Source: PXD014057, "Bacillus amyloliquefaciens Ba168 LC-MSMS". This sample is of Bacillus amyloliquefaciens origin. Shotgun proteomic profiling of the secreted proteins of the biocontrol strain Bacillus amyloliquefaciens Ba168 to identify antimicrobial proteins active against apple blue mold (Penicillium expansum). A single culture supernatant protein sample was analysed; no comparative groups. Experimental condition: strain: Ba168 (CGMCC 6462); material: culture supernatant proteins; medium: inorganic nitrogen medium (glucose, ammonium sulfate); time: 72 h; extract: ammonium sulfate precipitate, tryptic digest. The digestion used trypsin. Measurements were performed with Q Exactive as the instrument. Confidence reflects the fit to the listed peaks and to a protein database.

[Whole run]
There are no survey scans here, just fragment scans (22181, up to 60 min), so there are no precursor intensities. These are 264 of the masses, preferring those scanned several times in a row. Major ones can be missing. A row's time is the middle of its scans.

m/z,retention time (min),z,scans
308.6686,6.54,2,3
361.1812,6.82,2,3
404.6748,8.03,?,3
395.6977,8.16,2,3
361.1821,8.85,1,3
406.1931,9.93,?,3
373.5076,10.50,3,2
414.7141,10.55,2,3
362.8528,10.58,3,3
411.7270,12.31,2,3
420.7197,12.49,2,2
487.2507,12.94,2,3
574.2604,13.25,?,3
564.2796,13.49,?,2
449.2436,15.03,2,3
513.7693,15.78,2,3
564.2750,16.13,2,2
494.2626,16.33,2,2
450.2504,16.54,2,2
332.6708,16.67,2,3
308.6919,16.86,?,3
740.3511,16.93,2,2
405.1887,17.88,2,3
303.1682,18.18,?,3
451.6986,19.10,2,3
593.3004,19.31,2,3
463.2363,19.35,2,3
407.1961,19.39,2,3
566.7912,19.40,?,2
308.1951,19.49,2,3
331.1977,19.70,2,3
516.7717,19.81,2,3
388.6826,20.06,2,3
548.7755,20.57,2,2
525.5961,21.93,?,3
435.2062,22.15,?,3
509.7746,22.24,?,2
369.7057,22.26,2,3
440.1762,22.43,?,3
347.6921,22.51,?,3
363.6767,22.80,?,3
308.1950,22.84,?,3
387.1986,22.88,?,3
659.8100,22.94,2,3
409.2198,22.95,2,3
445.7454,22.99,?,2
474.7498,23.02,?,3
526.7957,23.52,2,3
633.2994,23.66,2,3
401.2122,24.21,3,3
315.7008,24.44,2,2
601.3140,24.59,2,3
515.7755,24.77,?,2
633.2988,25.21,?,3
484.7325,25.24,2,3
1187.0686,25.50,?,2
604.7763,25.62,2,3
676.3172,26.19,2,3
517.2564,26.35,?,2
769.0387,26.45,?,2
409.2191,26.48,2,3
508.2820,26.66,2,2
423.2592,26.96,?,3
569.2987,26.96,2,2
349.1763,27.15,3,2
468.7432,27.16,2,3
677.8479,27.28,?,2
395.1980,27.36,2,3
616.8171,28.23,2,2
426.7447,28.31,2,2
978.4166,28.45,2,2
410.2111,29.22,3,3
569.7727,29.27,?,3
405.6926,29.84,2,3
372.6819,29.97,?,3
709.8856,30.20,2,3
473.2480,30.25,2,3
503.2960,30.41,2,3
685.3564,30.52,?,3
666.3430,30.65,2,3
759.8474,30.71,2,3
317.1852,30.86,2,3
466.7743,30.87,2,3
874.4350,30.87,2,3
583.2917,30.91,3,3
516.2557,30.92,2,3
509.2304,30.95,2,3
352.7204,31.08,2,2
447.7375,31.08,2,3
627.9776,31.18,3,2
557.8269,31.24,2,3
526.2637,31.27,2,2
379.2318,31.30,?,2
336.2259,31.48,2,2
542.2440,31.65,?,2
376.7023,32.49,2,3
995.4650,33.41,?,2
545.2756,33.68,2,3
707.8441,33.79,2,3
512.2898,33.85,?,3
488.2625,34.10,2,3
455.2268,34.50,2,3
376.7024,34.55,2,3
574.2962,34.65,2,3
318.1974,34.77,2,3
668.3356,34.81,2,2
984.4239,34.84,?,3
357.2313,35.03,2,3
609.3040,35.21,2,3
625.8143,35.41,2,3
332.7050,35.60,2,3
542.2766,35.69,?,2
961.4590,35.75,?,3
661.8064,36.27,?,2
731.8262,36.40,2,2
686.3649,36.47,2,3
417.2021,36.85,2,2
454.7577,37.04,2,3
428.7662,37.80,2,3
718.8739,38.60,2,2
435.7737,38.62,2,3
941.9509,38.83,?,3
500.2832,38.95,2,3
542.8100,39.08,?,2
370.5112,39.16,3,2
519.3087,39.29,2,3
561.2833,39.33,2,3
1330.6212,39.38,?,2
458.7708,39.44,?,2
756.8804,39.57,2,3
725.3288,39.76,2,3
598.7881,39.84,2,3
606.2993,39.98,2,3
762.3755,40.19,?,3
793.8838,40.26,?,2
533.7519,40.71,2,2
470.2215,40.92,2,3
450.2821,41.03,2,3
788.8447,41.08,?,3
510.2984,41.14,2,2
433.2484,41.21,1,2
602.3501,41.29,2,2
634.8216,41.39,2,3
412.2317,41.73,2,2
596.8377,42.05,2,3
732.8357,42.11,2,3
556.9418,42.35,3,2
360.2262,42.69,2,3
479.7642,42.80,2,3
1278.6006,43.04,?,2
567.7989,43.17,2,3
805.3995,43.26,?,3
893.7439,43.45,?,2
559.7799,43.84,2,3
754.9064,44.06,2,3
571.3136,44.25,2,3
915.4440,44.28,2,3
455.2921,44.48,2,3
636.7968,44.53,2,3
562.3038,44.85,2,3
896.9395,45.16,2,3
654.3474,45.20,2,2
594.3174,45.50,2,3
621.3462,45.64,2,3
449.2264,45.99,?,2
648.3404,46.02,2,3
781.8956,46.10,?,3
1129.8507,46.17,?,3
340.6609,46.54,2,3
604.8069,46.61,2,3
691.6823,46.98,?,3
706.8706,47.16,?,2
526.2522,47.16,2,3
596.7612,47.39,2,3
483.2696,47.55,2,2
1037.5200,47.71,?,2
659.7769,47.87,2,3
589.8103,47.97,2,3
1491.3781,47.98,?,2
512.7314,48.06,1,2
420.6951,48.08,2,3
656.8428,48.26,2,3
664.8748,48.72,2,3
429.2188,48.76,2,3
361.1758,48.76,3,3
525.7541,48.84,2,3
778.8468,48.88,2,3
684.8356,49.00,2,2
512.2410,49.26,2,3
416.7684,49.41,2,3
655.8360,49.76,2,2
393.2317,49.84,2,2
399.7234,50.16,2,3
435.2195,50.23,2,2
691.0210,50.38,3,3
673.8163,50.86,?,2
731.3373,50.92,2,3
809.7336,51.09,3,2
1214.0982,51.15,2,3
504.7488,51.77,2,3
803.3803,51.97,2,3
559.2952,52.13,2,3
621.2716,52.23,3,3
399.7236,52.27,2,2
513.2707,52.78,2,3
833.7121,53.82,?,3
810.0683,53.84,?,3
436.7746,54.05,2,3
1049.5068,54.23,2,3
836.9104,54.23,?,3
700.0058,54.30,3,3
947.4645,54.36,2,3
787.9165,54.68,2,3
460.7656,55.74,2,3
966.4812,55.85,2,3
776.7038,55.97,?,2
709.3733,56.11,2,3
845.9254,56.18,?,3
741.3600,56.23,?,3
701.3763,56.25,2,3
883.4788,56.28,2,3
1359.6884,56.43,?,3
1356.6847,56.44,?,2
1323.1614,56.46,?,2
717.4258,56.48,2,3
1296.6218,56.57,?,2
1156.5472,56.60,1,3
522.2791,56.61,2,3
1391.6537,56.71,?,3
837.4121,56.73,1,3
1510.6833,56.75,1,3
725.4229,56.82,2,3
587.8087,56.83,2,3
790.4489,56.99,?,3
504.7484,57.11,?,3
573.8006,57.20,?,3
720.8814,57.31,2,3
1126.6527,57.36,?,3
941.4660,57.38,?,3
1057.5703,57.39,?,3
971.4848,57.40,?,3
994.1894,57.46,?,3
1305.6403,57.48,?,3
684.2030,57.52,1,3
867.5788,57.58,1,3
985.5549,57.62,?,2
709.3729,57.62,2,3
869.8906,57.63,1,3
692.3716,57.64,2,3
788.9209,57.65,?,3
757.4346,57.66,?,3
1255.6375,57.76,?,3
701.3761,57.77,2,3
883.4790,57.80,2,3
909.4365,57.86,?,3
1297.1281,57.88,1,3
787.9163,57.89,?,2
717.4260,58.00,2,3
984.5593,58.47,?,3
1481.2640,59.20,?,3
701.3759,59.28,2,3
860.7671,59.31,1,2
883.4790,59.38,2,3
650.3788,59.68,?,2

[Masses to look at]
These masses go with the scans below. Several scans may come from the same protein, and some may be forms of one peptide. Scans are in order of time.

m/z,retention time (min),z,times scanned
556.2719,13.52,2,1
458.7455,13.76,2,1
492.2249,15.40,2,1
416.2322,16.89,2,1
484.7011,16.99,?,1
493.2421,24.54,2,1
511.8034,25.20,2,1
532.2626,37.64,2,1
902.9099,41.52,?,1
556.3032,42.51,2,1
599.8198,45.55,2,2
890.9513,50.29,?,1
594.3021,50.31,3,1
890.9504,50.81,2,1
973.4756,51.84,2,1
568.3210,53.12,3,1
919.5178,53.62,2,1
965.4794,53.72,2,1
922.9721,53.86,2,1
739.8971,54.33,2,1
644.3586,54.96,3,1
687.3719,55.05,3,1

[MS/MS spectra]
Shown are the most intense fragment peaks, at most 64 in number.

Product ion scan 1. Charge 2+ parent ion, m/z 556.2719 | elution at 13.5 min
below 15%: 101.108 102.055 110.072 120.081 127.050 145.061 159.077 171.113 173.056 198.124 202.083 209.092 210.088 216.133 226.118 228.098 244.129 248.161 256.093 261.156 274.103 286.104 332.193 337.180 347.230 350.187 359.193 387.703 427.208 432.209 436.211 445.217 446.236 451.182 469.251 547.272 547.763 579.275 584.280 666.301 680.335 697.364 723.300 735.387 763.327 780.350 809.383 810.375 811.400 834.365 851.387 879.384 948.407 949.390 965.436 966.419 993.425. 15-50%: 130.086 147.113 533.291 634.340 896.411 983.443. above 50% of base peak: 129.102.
Sequence: KSSEFSNANK, 0.99
Ion assignments: 147.11 y1, 261.16 y2, 332.19 y3, 446.24 y4, 680.34 y6, 809.38 y7, 896.41 y8, 983.44 y9, 216.13 b2, 432.21 b4, 579.28 b5, 666.30 b6, 780.35 b7, 851.39 b8, 965.44 b9, 129.10 y1-H2O, 130.09 y1-NH3, 244.13 y2-NH3, 879.38 y8-NH3, 966.42 y9-NH3, 198.12 b2-H2O, 763.33 b7-NH3, 834.37 b8-NH3, 948.41 b9-NH3, 101.11 a1, 547.27 parent-H2O(2+), 547.76 parent-NH3(2+), 202.08 internal SN, 451.18 internal SSEF, 102.06 imm(E), 120.08 imm(F)

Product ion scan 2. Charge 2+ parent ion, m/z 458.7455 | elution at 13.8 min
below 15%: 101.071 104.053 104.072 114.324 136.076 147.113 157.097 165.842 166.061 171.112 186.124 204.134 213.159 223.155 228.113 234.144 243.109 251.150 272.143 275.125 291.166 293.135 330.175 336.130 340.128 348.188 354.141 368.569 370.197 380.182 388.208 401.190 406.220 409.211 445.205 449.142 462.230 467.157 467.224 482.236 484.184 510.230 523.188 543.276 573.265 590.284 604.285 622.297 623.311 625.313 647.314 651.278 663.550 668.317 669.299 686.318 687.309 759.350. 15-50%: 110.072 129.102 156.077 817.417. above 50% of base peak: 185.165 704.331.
Sequence: VLGGQNGSGK, 0.99
Ion assignments: 147.11 y1, 204.13 y2, 291.17 y3, 348.19 y4, 462.23 y5, 590.28 y6, 647.31 y7, 704.33 y8, 817.42 y9, 409.21 y9(2+), 213.16 b2, 129.10 y1-H2O, 186.12 y2-H2O, 330.18 y4-H2O, 445.21 y5-NH3, 573.27 y6-NH3, 686.32 y8-H2O, 687.31 y8-NH3, 185.17 a2, 171.11 internal LG, 243.11 internal QN, 101.07 imm(Q)

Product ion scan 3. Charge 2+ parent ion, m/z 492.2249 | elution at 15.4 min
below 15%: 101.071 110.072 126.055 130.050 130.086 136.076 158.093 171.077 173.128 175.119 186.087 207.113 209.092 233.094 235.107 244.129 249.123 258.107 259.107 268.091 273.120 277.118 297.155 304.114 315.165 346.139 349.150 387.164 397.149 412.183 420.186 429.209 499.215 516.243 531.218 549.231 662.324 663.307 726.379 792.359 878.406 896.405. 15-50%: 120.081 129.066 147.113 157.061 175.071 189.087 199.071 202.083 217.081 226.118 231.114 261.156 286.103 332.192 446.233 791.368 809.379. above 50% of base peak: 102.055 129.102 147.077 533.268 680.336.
Compared with scan 1, this peptide measures about 128.09 Da lighter. The peaks in common include scan 1's y1, y2, y3, y4, y6, y7 and y8. Shifted by that mass: scan 1's b4 to 304.11 (b3 here).
Sequence: SSEFSNANK, 0.99
Ion assignments: 147.11 y1, 261.16 y2, 332.19 y3, 446.23 y4, 533.27 y5, 680.34 y6, 809.38 y7, 896.41 y8, 175.07 b2, 304.11 b3, 129.10 y1-H2O, 130.09 y1-NH3, 244.13 y2-NH3, 315.17 y3-NH3, 429.21 y4-NH3, 516.24 y5-NH3, 662.32 y6-H2O, 663.31 y6-NH3, 791.37 y7-H2O, 792.36 y7-NH3, 878.41 y8-H2O, 157.06 b2-H2O, 286.10 b3-H2O, 147.08 a2, 158.09 internal NA-CO, 186.09 internal NA, 189.09 internal SE-CO, 199.07 internal SE-H2O, 202.08 internal SN, 207.11 internal FS-CO, 217.08 internal SE, 235.11 internal FS, 249.12 internal EF-CO, 259.11 internal EF-H2O, 273.12 internal SNA, 277.12 internal EF, 349.15 internal FSN, 387.16 internal SNAN, 420.19 internal FSNA, 102.06 imm(E), 120.08 imm(F)

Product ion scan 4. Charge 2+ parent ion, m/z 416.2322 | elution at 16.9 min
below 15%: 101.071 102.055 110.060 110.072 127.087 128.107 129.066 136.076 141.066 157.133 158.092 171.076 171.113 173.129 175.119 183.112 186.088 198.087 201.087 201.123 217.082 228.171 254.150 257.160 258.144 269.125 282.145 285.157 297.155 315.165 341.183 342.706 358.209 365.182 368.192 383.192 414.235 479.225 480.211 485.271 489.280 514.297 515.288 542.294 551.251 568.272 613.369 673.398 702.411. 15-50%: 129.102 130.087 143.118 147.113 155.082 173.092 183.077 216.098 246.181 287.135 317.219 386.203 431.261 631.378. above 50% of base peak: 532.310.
Sequence: EAVTNAVK, 0.99
Ion assignments: 147.11 y1, 246.18 y2, 317.22 y3, 431.26 y4, 532.31 y5, 631.38 y6, 702.41 y7, 201.09 b2, 129.10 y1-H2O, 130.09 y1-NH3, 228.17 y2-H2O, 414.24 y4-NH3, 514.30 y5-H2O, 515.29 y5-NH3, 258.14 y5-NH3(2+), 613.37 y6-H2O, 342.71 y7-H2O(2+), 183.08 b2-H2O, 282.15 b3-H2O, 383.19 b4-H2O, 568.27 b6-H2O, 102.06 a1, 173.09 a2, 143.12 internal AV-CO, 158.09 internal NA-CO, 171.11 internal AV, 173.13 internal VT-CO, 183.11 internal VT-H2O, 186.09 internal NA, 198.09 internal TN-H2O, 201.12 internal VT, 216.10 internal TN, 269.13 internal TNA-H2O, 285.16 internal NAV, 287.14 internal TNA, 297.16 internal VTN-H2O, 315.17 internal VTN, 386.20 internal AVTN

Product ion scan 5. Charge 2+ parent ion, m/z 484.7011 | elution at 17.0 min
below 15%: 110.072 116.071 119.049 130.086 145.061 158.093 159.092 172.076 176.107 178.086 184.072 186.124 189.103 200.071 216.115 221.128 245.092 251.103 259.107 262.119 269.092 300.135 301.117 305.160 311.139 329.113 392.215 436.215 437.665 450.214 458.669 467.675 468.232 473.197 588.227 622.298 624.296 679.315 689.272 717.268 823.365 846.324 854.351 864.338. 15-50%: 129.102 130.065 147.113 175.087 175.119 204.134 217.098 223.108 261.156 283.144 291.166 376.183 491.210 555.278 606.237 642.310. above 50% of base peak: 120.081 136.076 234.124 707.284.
Sequence: NFTDDDGGK, 0.99
Ion assignments: 147.11 y1, 204.13 y2, 261.16 y3, 376.18 y4, 491.21 y5, 606.24 y6, 707.28 y7, 854.35 y8, 262.12 b2, 129.10 y1-H2O, 130.09 y1-NH3, 186.12 y2-H2O, 473.20 y5-H2O, 588.23 y6-H2O, 689.27 y7-H2O, 245.09 b2-NH3, 234.12 a2, 120.08 imm(F)

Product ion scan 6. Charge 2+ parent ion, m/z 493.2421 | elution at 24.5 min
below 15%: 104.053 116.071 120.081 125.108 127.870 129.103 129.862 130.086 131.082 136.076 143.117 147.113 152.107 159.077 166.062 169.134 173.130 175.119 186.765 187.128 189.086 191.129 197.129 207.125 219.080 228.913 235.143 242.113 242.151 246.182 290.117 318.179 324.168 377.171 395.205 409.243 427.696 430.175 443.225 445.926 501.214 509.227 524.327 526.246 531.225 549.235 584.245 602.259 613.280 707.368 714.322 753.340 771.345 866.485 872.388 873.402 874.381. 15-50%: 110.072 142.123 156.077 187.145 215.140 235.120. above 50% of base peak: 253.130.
Sequence: LTGTSMAAPH, 0.99
Ion assignments: 156.08 y1, 253.13 y2, 324.17 y3, 395.21 y4, 526.25 y5, 613.28 y6, 714.32 y7, 771.35 y8, 872.39 y9, 215.14 b2, 235.12 y2-H2O, 753.34 y8-H2O, 377.17 y8-H2O(2+), 427.70 y9-H2O(2+), 197.13 b2-H2O, 187.15 a2, 131.08 internal TG-CO, 159.08 internal TG, 189.09 internal TS, 219.08 internal SM, 290.12 internal SMA, 104.05 imm(M), 110.07 imm(H)

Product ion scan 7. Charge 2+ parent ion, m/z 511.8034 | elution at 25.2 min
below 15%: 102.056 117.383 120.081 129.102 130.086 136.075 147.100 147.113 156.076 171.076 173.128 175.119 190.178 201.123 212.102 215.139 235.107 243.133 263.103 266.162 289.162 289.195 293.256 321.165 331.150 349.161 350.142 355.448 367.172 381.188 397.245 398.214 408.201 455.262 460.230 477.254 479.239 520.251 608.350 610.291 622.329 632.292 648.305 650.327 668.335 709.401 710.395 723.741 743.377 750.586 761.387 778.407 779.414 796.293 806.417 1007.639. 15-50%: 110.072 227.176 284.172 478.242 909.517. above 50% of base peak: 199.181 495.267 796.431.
Sequence: ILSTLPNHK, 0.99
Ion assignments: 147.11 y1, 284.17 y2, 398.21 y3, 495.27 y4, 608.35 y5, 709.40 y6, 796.43 y7, 909.52 y8, 455.26 y8(2+), 227.18 b2, 129.10 y1-H2O, 130.09 y1-NH3, 266.16 y2-H2O, 381.19 y3-NH3, 477.25 y4-H2O, 478.24 y4-NH3, 397.25 b4-H2O, 199.18 a2, 173.13 internal LS-CO, 201.12 internal LS, 212.10 internal PN, 215.14 internal TL, 349.16 internal PNH, 110.07 imm(H)

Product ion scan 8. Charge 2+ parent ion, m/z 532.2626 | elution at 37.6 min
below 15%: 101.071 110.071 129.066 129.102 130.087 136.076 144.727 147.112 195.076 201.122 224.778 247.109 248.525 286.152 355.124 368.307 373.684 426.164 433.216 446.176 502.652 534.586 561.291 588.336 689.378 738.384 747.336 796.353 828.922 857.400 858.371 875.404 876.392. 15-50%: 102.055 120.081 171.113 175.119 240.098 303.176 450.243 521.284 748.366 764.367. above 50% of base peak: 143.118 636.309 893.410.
Sequence: GLEQDAFQR, 0.99
Ion assignments: 175.12 y1, 303.18 y2, 450.24 y3, 521.28 y4, 636.31 y5, 764.37 y6, 893.41 y7, 171.11 b2, 286.15 y2-NH3, 433.22 y3-NH3, 747.34 y6-NH3, 373.68 y6-H2O(2+), 875.40 y7-H2O, 876.39 y7-NH3, 143.12 a2, 101.07 imm(Q), 102.06 imm(E), 120.08 imm(F)

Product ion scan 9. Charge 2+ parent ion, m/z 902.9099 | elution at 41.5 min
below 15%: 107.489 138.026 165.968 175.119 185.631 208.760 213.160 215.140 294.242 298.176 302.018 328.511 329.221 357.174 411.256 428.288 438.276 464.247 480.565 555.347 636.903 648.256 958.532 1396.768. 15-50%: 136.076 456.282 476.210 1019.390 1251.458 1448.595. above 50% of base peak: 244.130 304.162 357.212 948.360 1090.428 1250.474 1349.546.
Sequence: SGVLVVC[Carbamidomethyl]AAGNEGDGDER, 0.99
Ion assignments: 175.12 y1, 304.16 y2, 476.21 y4, 648.26 y6, 948.36 y9, 1019.39 y10, 1090.43 y11, 1250.47 y12, 1349.55 y13, 1448.60 y14, 244.13 b3, 357.21 b4, 456.28 b5, 555.35 b6, 438.28 b5-H2O, 329.22 a4, 428.29 a5, 213.16 internal VL

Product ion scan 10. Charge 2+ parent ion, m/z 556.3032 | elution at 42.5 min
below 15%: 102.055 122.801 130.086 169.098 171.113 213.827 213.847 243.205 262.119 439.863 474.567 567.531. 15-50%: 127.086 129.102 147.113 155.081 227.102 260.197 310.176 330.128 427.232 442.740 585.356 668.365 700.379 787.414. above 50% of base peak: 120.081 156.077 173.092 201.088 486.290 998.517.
Sequence: LGGPSDVPELK, 0.99
Ion assignments: 147.11 y1, 260.20 y2, 486.29 y4, 585.36 y5, 700.38 y6, 787.41 y7, 442.74 y8(2+), 998.52 y10, 171.11 b2, 129.10 y1-H2O, 130.09 y1-NH3, 127.09 internal GP-CO, 155.08 internal GP, 227.10 internal PE, 102.06 imm(E)

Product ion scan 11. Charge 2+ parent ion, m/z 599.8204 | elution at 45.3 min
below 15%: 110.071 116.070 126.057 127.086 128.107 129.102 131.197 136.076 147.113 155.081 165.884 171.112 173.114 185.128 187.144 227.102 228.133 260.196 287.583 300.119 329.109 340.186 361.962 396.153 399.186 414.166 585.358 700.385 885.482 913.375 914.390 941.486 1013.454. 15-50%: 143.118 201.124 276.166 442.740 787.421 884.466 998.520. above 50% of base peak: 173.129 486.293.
Compared with scan 10, this peptide measures about 87.03 Da heavier. Shared peaks include that scan's y1, y2, y4, y5, y6, y7, y8(2+) and y10.
Sequence: SLGGPSDVPELK, 0.99
Ion assignments: 147.11 y1, 260.20 y2, 486.29 y4, 585.36 y5, 700.39 y6, 787.42 y7, 884.47 y8, 442.74 y8(2+), 941.49 y9, 998.52 y10, 201.12 b2, 129.10 y1-H2O, 173.13 a2, 127.09 internal GP-CO, 143.12 internal LG-CO, 155.08 internal GP, 171.11 internal LG, 227.10 internal PE, 228.13 internal LGG, 300.12 internal PSD, 340.19 internal PEL, 399.19 internal PSDV

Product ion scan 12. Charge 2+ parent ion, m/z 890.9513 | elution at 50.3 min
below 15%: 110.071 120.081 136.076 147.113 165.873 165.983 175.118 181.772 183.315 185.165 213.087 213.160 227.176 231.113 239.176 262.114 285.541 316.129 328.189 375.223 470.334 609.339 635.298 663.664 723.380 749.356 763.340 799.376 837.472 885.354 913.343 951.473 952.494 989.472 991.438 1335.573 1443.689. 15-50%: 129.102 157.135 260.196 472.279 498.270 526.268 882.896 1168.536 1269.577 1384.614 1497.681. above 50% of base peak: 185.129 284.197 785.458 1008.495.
Sequence: IAVLDTGC[Carbamidomethyl]DINHPDLK, 0.99
Ion assignments: 147.11 y1, 260.20 y2, 375.22 y3, 472.28 y4, 609.34 y5, 723.38 y6, 951.47 y8, 1168.54 y10, 1269.58 y11, 635.30 y11(2+), 1384.61 y12, 1497.68 y13, 749.36 y13(2+), 185.13 b2, 284.20 b3, 129.10 y1-H2O, 157.14 a2, 185.17 internal VL-CO, 213.09 internal PD, 213.16 internal VL, 328.19 internal VLD, 110.07 imm(H)

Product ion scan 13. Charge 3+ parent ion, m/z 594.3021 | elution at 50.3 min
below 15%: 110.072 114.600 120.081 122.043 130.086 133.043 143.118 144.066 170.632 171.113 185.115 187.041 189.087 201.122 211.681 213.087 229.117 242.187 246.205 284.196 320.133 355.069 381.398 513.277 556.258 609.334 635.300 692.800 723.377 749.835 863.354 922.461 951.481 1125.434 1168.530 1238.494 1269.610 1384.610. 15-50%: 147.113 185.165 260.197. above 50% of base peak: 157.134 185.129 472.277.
The same neutral mass as scan 12, in a different charge state and at about the same time. Shared peaks include scan 12's y2, y4, y5, y6, y8, y10, y11(2+) and y12.
Sequence: IAVLDTGC[Carbamidomethyl]DINHPDLK, 0.99
Ion assignments: 147.11 y1, 260.20 y2, 472.28 y4, 609.33 y5, 723.38 y6, 951.48 y8, 556.26 y9(2+), 1168.53 y10, 1269.61 y11, 635.30 y11(2+), 1384.61 y12, 692.80 y12(2+), 185.13 b2, 284.20 b3, 130.09 y1-NH3, 242.19 y2-H2O, 157.13 a2, 143.12 internal AV-CO, 171.11 internal AV, 201.12 internal LD-CO, 213.09 internal PD, 229.12 internal LD, 110.07 imm(H), 133.04 imm(C(cam))

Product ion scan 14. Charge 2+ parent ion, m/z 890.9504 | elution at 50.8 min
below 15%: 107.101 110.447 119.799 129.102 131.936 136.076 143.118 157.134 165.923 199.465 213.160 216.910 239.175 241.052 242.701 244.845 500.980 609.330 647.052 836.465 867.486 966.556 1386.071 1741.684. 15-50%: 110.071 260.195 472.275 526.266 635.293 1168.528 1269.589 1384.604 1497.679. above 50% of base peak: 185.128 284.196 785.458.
The same neutral mass as scan 13, in a different charge state and at about the same time. Recurring here: that scan's b3, y2, y4, y5, y10, y11, y11(2+) and y12.
Sequence: IAVLDTGC[Carbamidomethyl]DINHPDLK, 0.99
Ion assignments: 260.20 y2, 472.28 y4, 609.33 y5, 836.47 y7, 1168.53 y10, 1269.59 y11, 635.29 y11(2+), 1384.60 y12, 1497.68 y13, 185.13 b2, 284.20 b3, 129.10 y1-H2O, 157.13 a2, 213.16 internal VL, 110.07 imm(H)

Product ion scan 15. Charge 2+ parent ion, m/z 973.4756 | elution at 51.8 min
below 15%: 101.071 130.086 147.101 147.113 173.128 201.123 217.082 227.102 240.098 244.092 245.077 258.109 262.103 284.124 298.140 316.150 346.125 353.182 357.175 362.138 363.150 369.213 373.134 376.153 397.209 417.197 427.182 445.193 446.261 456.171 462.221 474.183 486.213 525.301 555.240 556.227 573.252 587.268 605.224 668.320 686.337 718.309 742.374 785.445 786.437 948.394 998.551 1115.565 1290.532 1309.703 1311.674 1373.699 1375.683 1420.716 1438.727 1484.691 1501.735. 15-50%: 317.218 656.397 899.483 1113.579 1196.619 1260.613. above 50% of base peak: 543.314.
Sequence: VTDEQIM[Oxidation]DVNELPEGIK, 0.99
Ion assignments: 147.11 y1, 317.22 y3, 446.26 y4, 543.31 y5, 656.40 y6, 785.45 y7, 899.48 y8, 998.55 y9, 1113.58 y10, 1260.61 y11, 1373.70 y12, 201.12 b2, 316.15 b3, 445.19 b4, 573.25 b5, 686.34 b6, 948.39 b8, 130.09 y1-NH3, 525.30 y5-H2O, 1196.62 y11-CH4SO, 1309.70 y12-CH4SO, 742.37 y13-H2O(2+), 298.14 b3-H2O, 427.18 b4-H2O, 555.24 b5-H2O, 556.23 b5-NH3, 668.32 b6-H2O, 173.13 a2, 417.20 a4, 217.08 internal TD, 227.10 internal PE, 240.10 internal EQ-H2O, 244.09 internal NE, 245.08 internal DE, 258.11 internal EQ, 284.12 internal PEG, 346.13 internal TDE, 357.18 internal NEL, 362.14 internal M[Oxidation]DV, 373.13 internal DEQ, 376.15 internal IM[Oxidation]D, 397.21 internal LPEG, 474.18 internal TDEQ, 101.07 imm(Q)

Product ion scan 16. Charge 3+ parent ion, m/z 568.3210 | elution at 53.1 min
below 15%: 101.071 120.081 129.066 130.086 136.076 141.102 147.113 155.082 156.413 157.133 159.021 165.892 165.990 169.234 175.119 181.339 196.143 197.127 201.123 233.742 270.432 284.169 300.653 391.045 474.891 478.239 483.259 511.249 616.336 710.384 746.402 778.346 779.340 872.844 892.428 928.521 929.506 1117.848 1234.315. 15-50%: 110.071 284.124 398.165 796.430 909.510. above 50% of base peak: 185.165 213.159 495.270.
Relative to scan 7, this peptide measures about 680.35 Da heavier. Shared peaks include that scan's y1, y2, y4, y7 and y8.
Sequence: LVAPGENILSTLPNHK, 0.90
Ion assignments: 147.11 y1, 284.17 y2, 495.27 y4, 796.43 y7, 909.51 y8, 710.38 y13(2+), 213.16 b2, 130.09 y1-NH3, 478.24 y4-NH3, 185.17 a2, 155.08 internal PG, 201.12 internal LS, 284.12 internal PGE, 398.17 internal PGEN, 511.25 internal PGENI, 110.07 imm(H)

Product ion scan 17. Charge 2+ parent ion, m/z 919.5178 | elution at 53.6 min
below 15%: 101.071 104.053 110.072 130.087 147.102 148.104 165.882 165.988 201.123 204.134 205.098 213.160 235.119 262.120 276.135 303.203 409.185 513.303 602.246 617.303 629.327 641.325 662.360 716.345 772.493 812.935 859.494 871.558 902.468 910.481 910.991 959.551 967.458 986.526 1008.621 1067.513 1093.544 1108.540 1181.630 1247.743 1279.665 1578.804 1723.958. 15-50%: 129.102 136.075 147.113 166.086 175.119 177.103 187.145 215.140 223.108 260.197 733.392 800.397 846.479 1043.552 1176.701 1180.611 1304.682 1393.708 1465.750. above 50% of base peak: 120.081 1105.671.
Against scan 6, this peptide measures about 852.55 Da heavier. Shared peaks include scan 6's b2. Shifted by that mass: that scan's y1 to 1008.62 (y10 here), y2 to 1105.67 (y11 here), y3 to 1176.70 (y12 here), y4 to 1247.74 (y13 here).
Sequence: LTGTSMAAPHVSGALALIK, 0.99
Ion assignments: 147.11 y1, 260.20 y2, 772.49 y8, 871.56 y9, 1008.62 y10, 1105.67 y11, 1176.70 y12, 1247.74 y13, 215.14 b2, 967.46 b10, 641.33 b14(2+), 1465.75 b16, 129.10 y1-H2O, 130.09 y1-NH3, 187.15 a2, 910.99 parent-NH3(2+), 104.05 imm(M), 110.07 imm(H)

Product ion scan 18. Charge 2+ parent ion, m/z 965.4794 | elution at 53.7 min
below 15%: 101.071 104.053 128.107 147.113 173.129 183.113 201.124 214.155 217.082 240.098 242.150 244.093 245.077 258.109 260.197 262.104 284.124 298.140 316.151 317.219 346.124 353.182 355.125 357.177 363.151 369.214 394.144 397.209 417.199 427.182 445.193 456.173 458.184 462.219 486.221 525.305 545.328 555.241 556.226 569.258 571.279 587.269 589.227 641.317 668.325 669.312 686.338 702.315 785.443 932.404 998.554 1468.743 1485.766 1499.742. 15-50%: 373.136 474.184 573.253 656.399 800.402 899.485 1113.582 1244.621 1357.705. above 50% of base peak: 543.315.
Compared with scan 15, this peptide measures about 15.99 Da lighter. Recurring here: that scan's y1, y3, y5, y6, y7, y8, y9 and y10. Shifted by that mass: that scan's b8 to 932.40, y11 to 1244.62, y12 to 1357.71.
Sequence: VTDEQIMDVNELPEGIK, 0.99
Ion assignments: 147.11 y1, 260.20 y2, 317.22 y3, 543.32 y5, 656.40 y6, 785.44 y7, 899.49 y8, 998.55 y9, 1113.58 y10, 1244.62 y11, 1357.71 y12, 1485.77 y13, 201.12 b2, 316.15 b3, 445.19 b4, 573.25 b5, 686.34 b6, 932.40 b8, 525.31 y5-H2O, 1468.74 y13-NH3, 183.11 b2-H2O, 298.14 b3-H2O, 427.18 b4-H2O, 555.24 b5-H2O, 556.23 b5-NH3, 668.33 b6-H2O, 669.31 b6-NH3, 173.13 a2, 417.20 a4, 214.16 internal QI-CO, 217.08 internal TD, 240.10 internal EQ-H2O, 242.15 internal QI, 244.09 internal NE, 245.08 internal DE, 258.11 internal EQ, 284.12 internal PEG, 346.12 internal TDE, 355.13 internal DEQ-H2O, 357.18 internal NEL, 373.14 internal DEQ, 397.21 internal LPEG, 474.18 internal TDEQ, 486.22 internal DEQI, 101.07 imm(Q), 104.05 imm(M)

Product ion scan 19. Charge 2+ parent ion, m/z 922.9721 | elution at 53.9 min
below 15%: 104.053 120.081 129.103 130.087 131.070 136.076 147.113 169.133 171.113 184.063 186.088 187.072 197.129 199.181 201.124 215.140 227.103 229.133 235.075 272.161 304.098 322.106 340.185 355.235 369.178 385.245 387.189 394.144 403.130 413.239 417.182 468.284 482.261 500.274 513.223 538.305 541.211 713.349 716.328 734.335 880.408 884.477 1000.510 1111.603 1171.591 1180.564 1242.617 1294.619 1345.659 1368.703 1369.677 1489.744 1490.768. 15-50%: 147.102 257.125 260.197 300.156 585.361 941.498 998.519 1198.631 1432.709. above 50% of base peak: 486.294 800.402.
Against scan 11, the neutral mass is about 646.30 Da heavier. Recurring here: that scan's y1, y2, y4, y5, y8, y9 and y10.
Sequence: ADIISM[Oxidation]SLGGPSDVPELK, 0.99
Ion assignments: 147.11 y1, 260.20 y2, 486.29 y4, 585.36 y5, 884.48 y8, 941.50 y9, 998.52 y10, 1111.60 y11, 1198.63 y12, 1345.66 y13, 1432.71 y14, 187.07 b2, 300.16 b3, 413.24 b4, 500.27 b5, 734.34 b7, 129.10 y1-H2O, 130.09 y1-NH3, 468.28 y4-H2O, 1368.70 y14-CH4SO, 482.26 b5-H2O, 716.33 b7-H2O, 272.16 a3, 385.25 a4, 169.13 internal VP-CO, 171.11 internal LG, 197.13 internal VP, 201.12 internal IS, 227.10 internal PE, 235.08 internal SM[Oxidation], 304.10 internal SM[Oxidation]S-H2O, 322.11 internal SM[Oxidation]S, 340.19 internal PEL, 104.05 imm(M)

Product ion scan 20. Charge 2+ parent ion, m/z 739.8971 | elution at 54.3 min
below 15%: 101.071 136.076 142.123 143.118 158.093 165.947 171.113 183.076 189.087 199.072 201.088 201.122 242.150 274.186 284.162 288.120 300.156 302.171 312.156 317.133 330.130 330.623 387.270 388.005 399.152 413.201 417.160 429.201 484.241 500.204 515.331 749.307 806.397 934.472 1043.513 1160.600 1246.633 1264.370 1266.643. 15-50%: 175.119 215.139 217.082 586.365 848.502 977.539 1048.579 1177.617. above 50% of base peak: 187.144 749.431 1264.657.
Sequence: TLSEAEVYAQLVR, 0.99
Ion assignments: 175.12 y1, 274.19 y2, 387.27 y3, 515.33 y4, 586.37 y5, 749.43 y6, 848.50 y7, 977.54 y8, 1048.58 y9, 1177.62 y10, 1264.66 y11, 215.14 b2, 302.17 b3, 158.09 y1-NH3, 1160.60 y10-NH3, 1246.63 y11-H2O, 284.16 b3-H2O, 413.20 b4-H2O, 484.24 b5-H2O, 187.14 a2, 183.08 internal EA-H2O, 189.09 internal SE-CO, 199.07 internal SE-H2O, 201.09 internal EA, 201.12 internal LS, 217.08 internal SE, 242.15 internal QL, 288.12 internal SEA, 300.16 internal AEV, 330.13 internal EAE, 417.16 internal SEAE, 429.20 internal EAEV, 101.07 imm(Q), 136.08 imm(Y)

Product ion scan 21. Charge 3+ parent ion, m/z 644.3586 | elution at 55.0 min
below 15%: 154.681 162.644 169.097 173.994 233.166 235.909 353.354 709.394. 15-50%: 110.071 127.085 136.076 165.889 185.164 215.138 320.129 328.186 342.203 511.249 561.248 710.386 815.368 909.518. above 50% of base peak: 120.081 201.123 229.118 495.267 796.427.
Relative to scan 16, this peptide measures about 228.11 Da heavier. Shared peaks include that scan's y4, y7, y8 and y13(2+).
Sequence: IDLVAPGENILSTLPNHK, 0.90
Ion assignments: 495.27 y4, 709.39 y6, 796.43 y7, 909.52 y8, 710.39 y13(2+), 229.12 b2, 342.20 b3, 201.12 a2, 169.10 internal AP, 215.14 internal TL, 328.19 internal DLV, 511.25 internal PGENI, 110.07 imm(H)

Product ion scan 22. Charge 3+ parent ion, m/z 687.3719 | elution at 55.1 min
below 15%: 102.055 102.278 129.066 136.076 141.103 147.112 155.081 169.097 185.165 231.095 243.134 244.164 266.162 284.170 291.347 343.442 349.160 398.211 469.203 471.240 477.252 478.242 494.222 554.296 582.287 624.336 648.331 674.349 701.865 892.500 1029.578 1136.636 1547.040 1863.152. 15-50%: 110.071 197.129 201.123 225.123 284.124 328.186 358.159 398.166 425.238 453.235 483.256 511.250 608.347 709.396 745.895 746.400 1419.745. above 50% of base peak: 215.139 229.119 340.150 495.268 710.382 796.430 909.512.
Relative to scan 21, the neutral mass is about 129.04 Da heavier. The peaks in common include scan 21's y4, y6, y7, y8 and y13(2+). Shifted by that mass: scan 21's b2 to 358.16 (b3 here), b3 to 471.24 (b4 here).
Sequence: EIDLVAPGENILSTLPNHK, 0.99
Ion assignments: 147.11 y1, 284.17 y2, 398.21 y3, 495.27 y4, 608.35 y5, 709.40 y6, 796.43 y7, 909.51 y8, 1136.64 y10, 1419.75 y13, 710.38 y13(2+), 745.90 y14(2+), 243.13 b2, 358.16 b3, 471.24 b4, 266.16 y2-H2O, 477.25 y4-H2O, 478.24 y4-NH3, 892.50 y8-NH3, 624.34 y11-H2O(2+), 701.87 y13-NH3(2+), 225.12 b2-H2O, 340.15 b3-H2O, 453.24 b4-H2O, 102.06 a1, 215.14 a2, 141.10 internal AP-CO, 155.08 internal PG, 169.10 internal AP, 201.12 internal LS, 229.12 internal ID, 284.12 internal PGE, 328.19 internal DLV, 349.16 internal PNH, 398.17 internal PGEN, 511.25 internal PGENI, 110.07 imm(H), 746.40 y14(2+) isotope

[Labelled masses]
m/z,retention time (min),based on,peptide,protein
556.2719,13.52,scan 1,KSSEFSNANK,S8 family peptidase (A0AAP3YES9)
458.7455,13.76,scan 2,VLGGQNGSGK,S8 family peptidase (A0AAP3YES9)
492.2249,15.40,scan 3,SSEFSNANK,S8 family peptidase (A0AAP3YES9)
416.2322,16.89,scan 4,EAVTNAVK,a variant or close relative of S8 family peptidase (A0AAP3YES9)
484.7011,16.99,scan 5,NFTDDDGGK,S8 family peptidase (A0AAP3YES9)
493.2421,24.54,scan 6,LTGTSMAAPH,S8 family peptidase (A0AAP3YES9)
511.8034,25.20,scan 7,ILSTLPNHK,S8 family peptidase (A0AAP3YES9)
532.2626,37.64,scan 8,GLEQDAFQR,S8 family peptidase (A0AAP3YES9)
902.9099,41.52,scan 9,SGVLVVC[Carbamidomethyl]AAGNEGDGDER,S8 family peptidase (A0AAP3YES9)
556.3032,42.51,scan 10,LGGPSDVPELK,S8 family peptidase (A0AAP3YES9)
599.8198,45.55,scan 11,SLGGPSDVPELK,S8 family peptidase (A0AAP3YES9)
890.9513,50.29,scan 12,IAVLDTGC[Carbamidomethyl]DINHPDLK,S8 family peptidase (A0AAP3YES9)
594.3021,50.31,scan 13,IAVLDTGC[Carbamidomethyl]DINHPDLK,S8 family peptidase (A0AAP3YES9)
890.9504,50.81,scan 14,IAVLDTGC[Carbamidomethyl]DINHPDLK,S8 family peptidase (A0AAP3YES9)
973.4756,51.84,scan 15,VTDEQIM[Oxidation]DVNELPEGIK,S8 family peptidase (A0AAP3YES9)
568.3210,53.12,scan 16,LVAPGENILSTLPNHK,S8 family peptidase (A0AAP3YES9)
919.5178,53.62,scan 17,LTGTSMAAPHVSGALALIK,S8 family peptidase (A0AAP3YES9)
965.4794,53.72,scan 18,VTDEQIMDVNELPEGIK,S8 family peptidase (A0AAP3YES9)
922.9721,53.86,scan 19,ADIISM[Oxidation]SLGGPSDVPELK,S8 family peptidase (A0AAP3YES9)
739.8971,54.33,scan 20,TLSEAEVYAQLVR,S8 family peptidase (A0AAP3YES9)
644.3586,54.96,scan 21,IDLVAPGENILSTLPNHK,S8 family peptidase (A0AAP3YES9)
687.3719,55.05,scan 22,EIDLVAPGENILSTLPNHK,S8 family peptidase (A0AAP3YES9)

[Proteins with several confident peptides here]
- Scans 1, 2, 3, 4, 5, 6, 7, 8, 9, 10, 11, 12, 13, 14, 15, 16, 17, 18, 19, 20, 21 and 22: 19 peptides of S8 family peptidase (PV946_09805, A0AAP3YES9) or of its close relatives.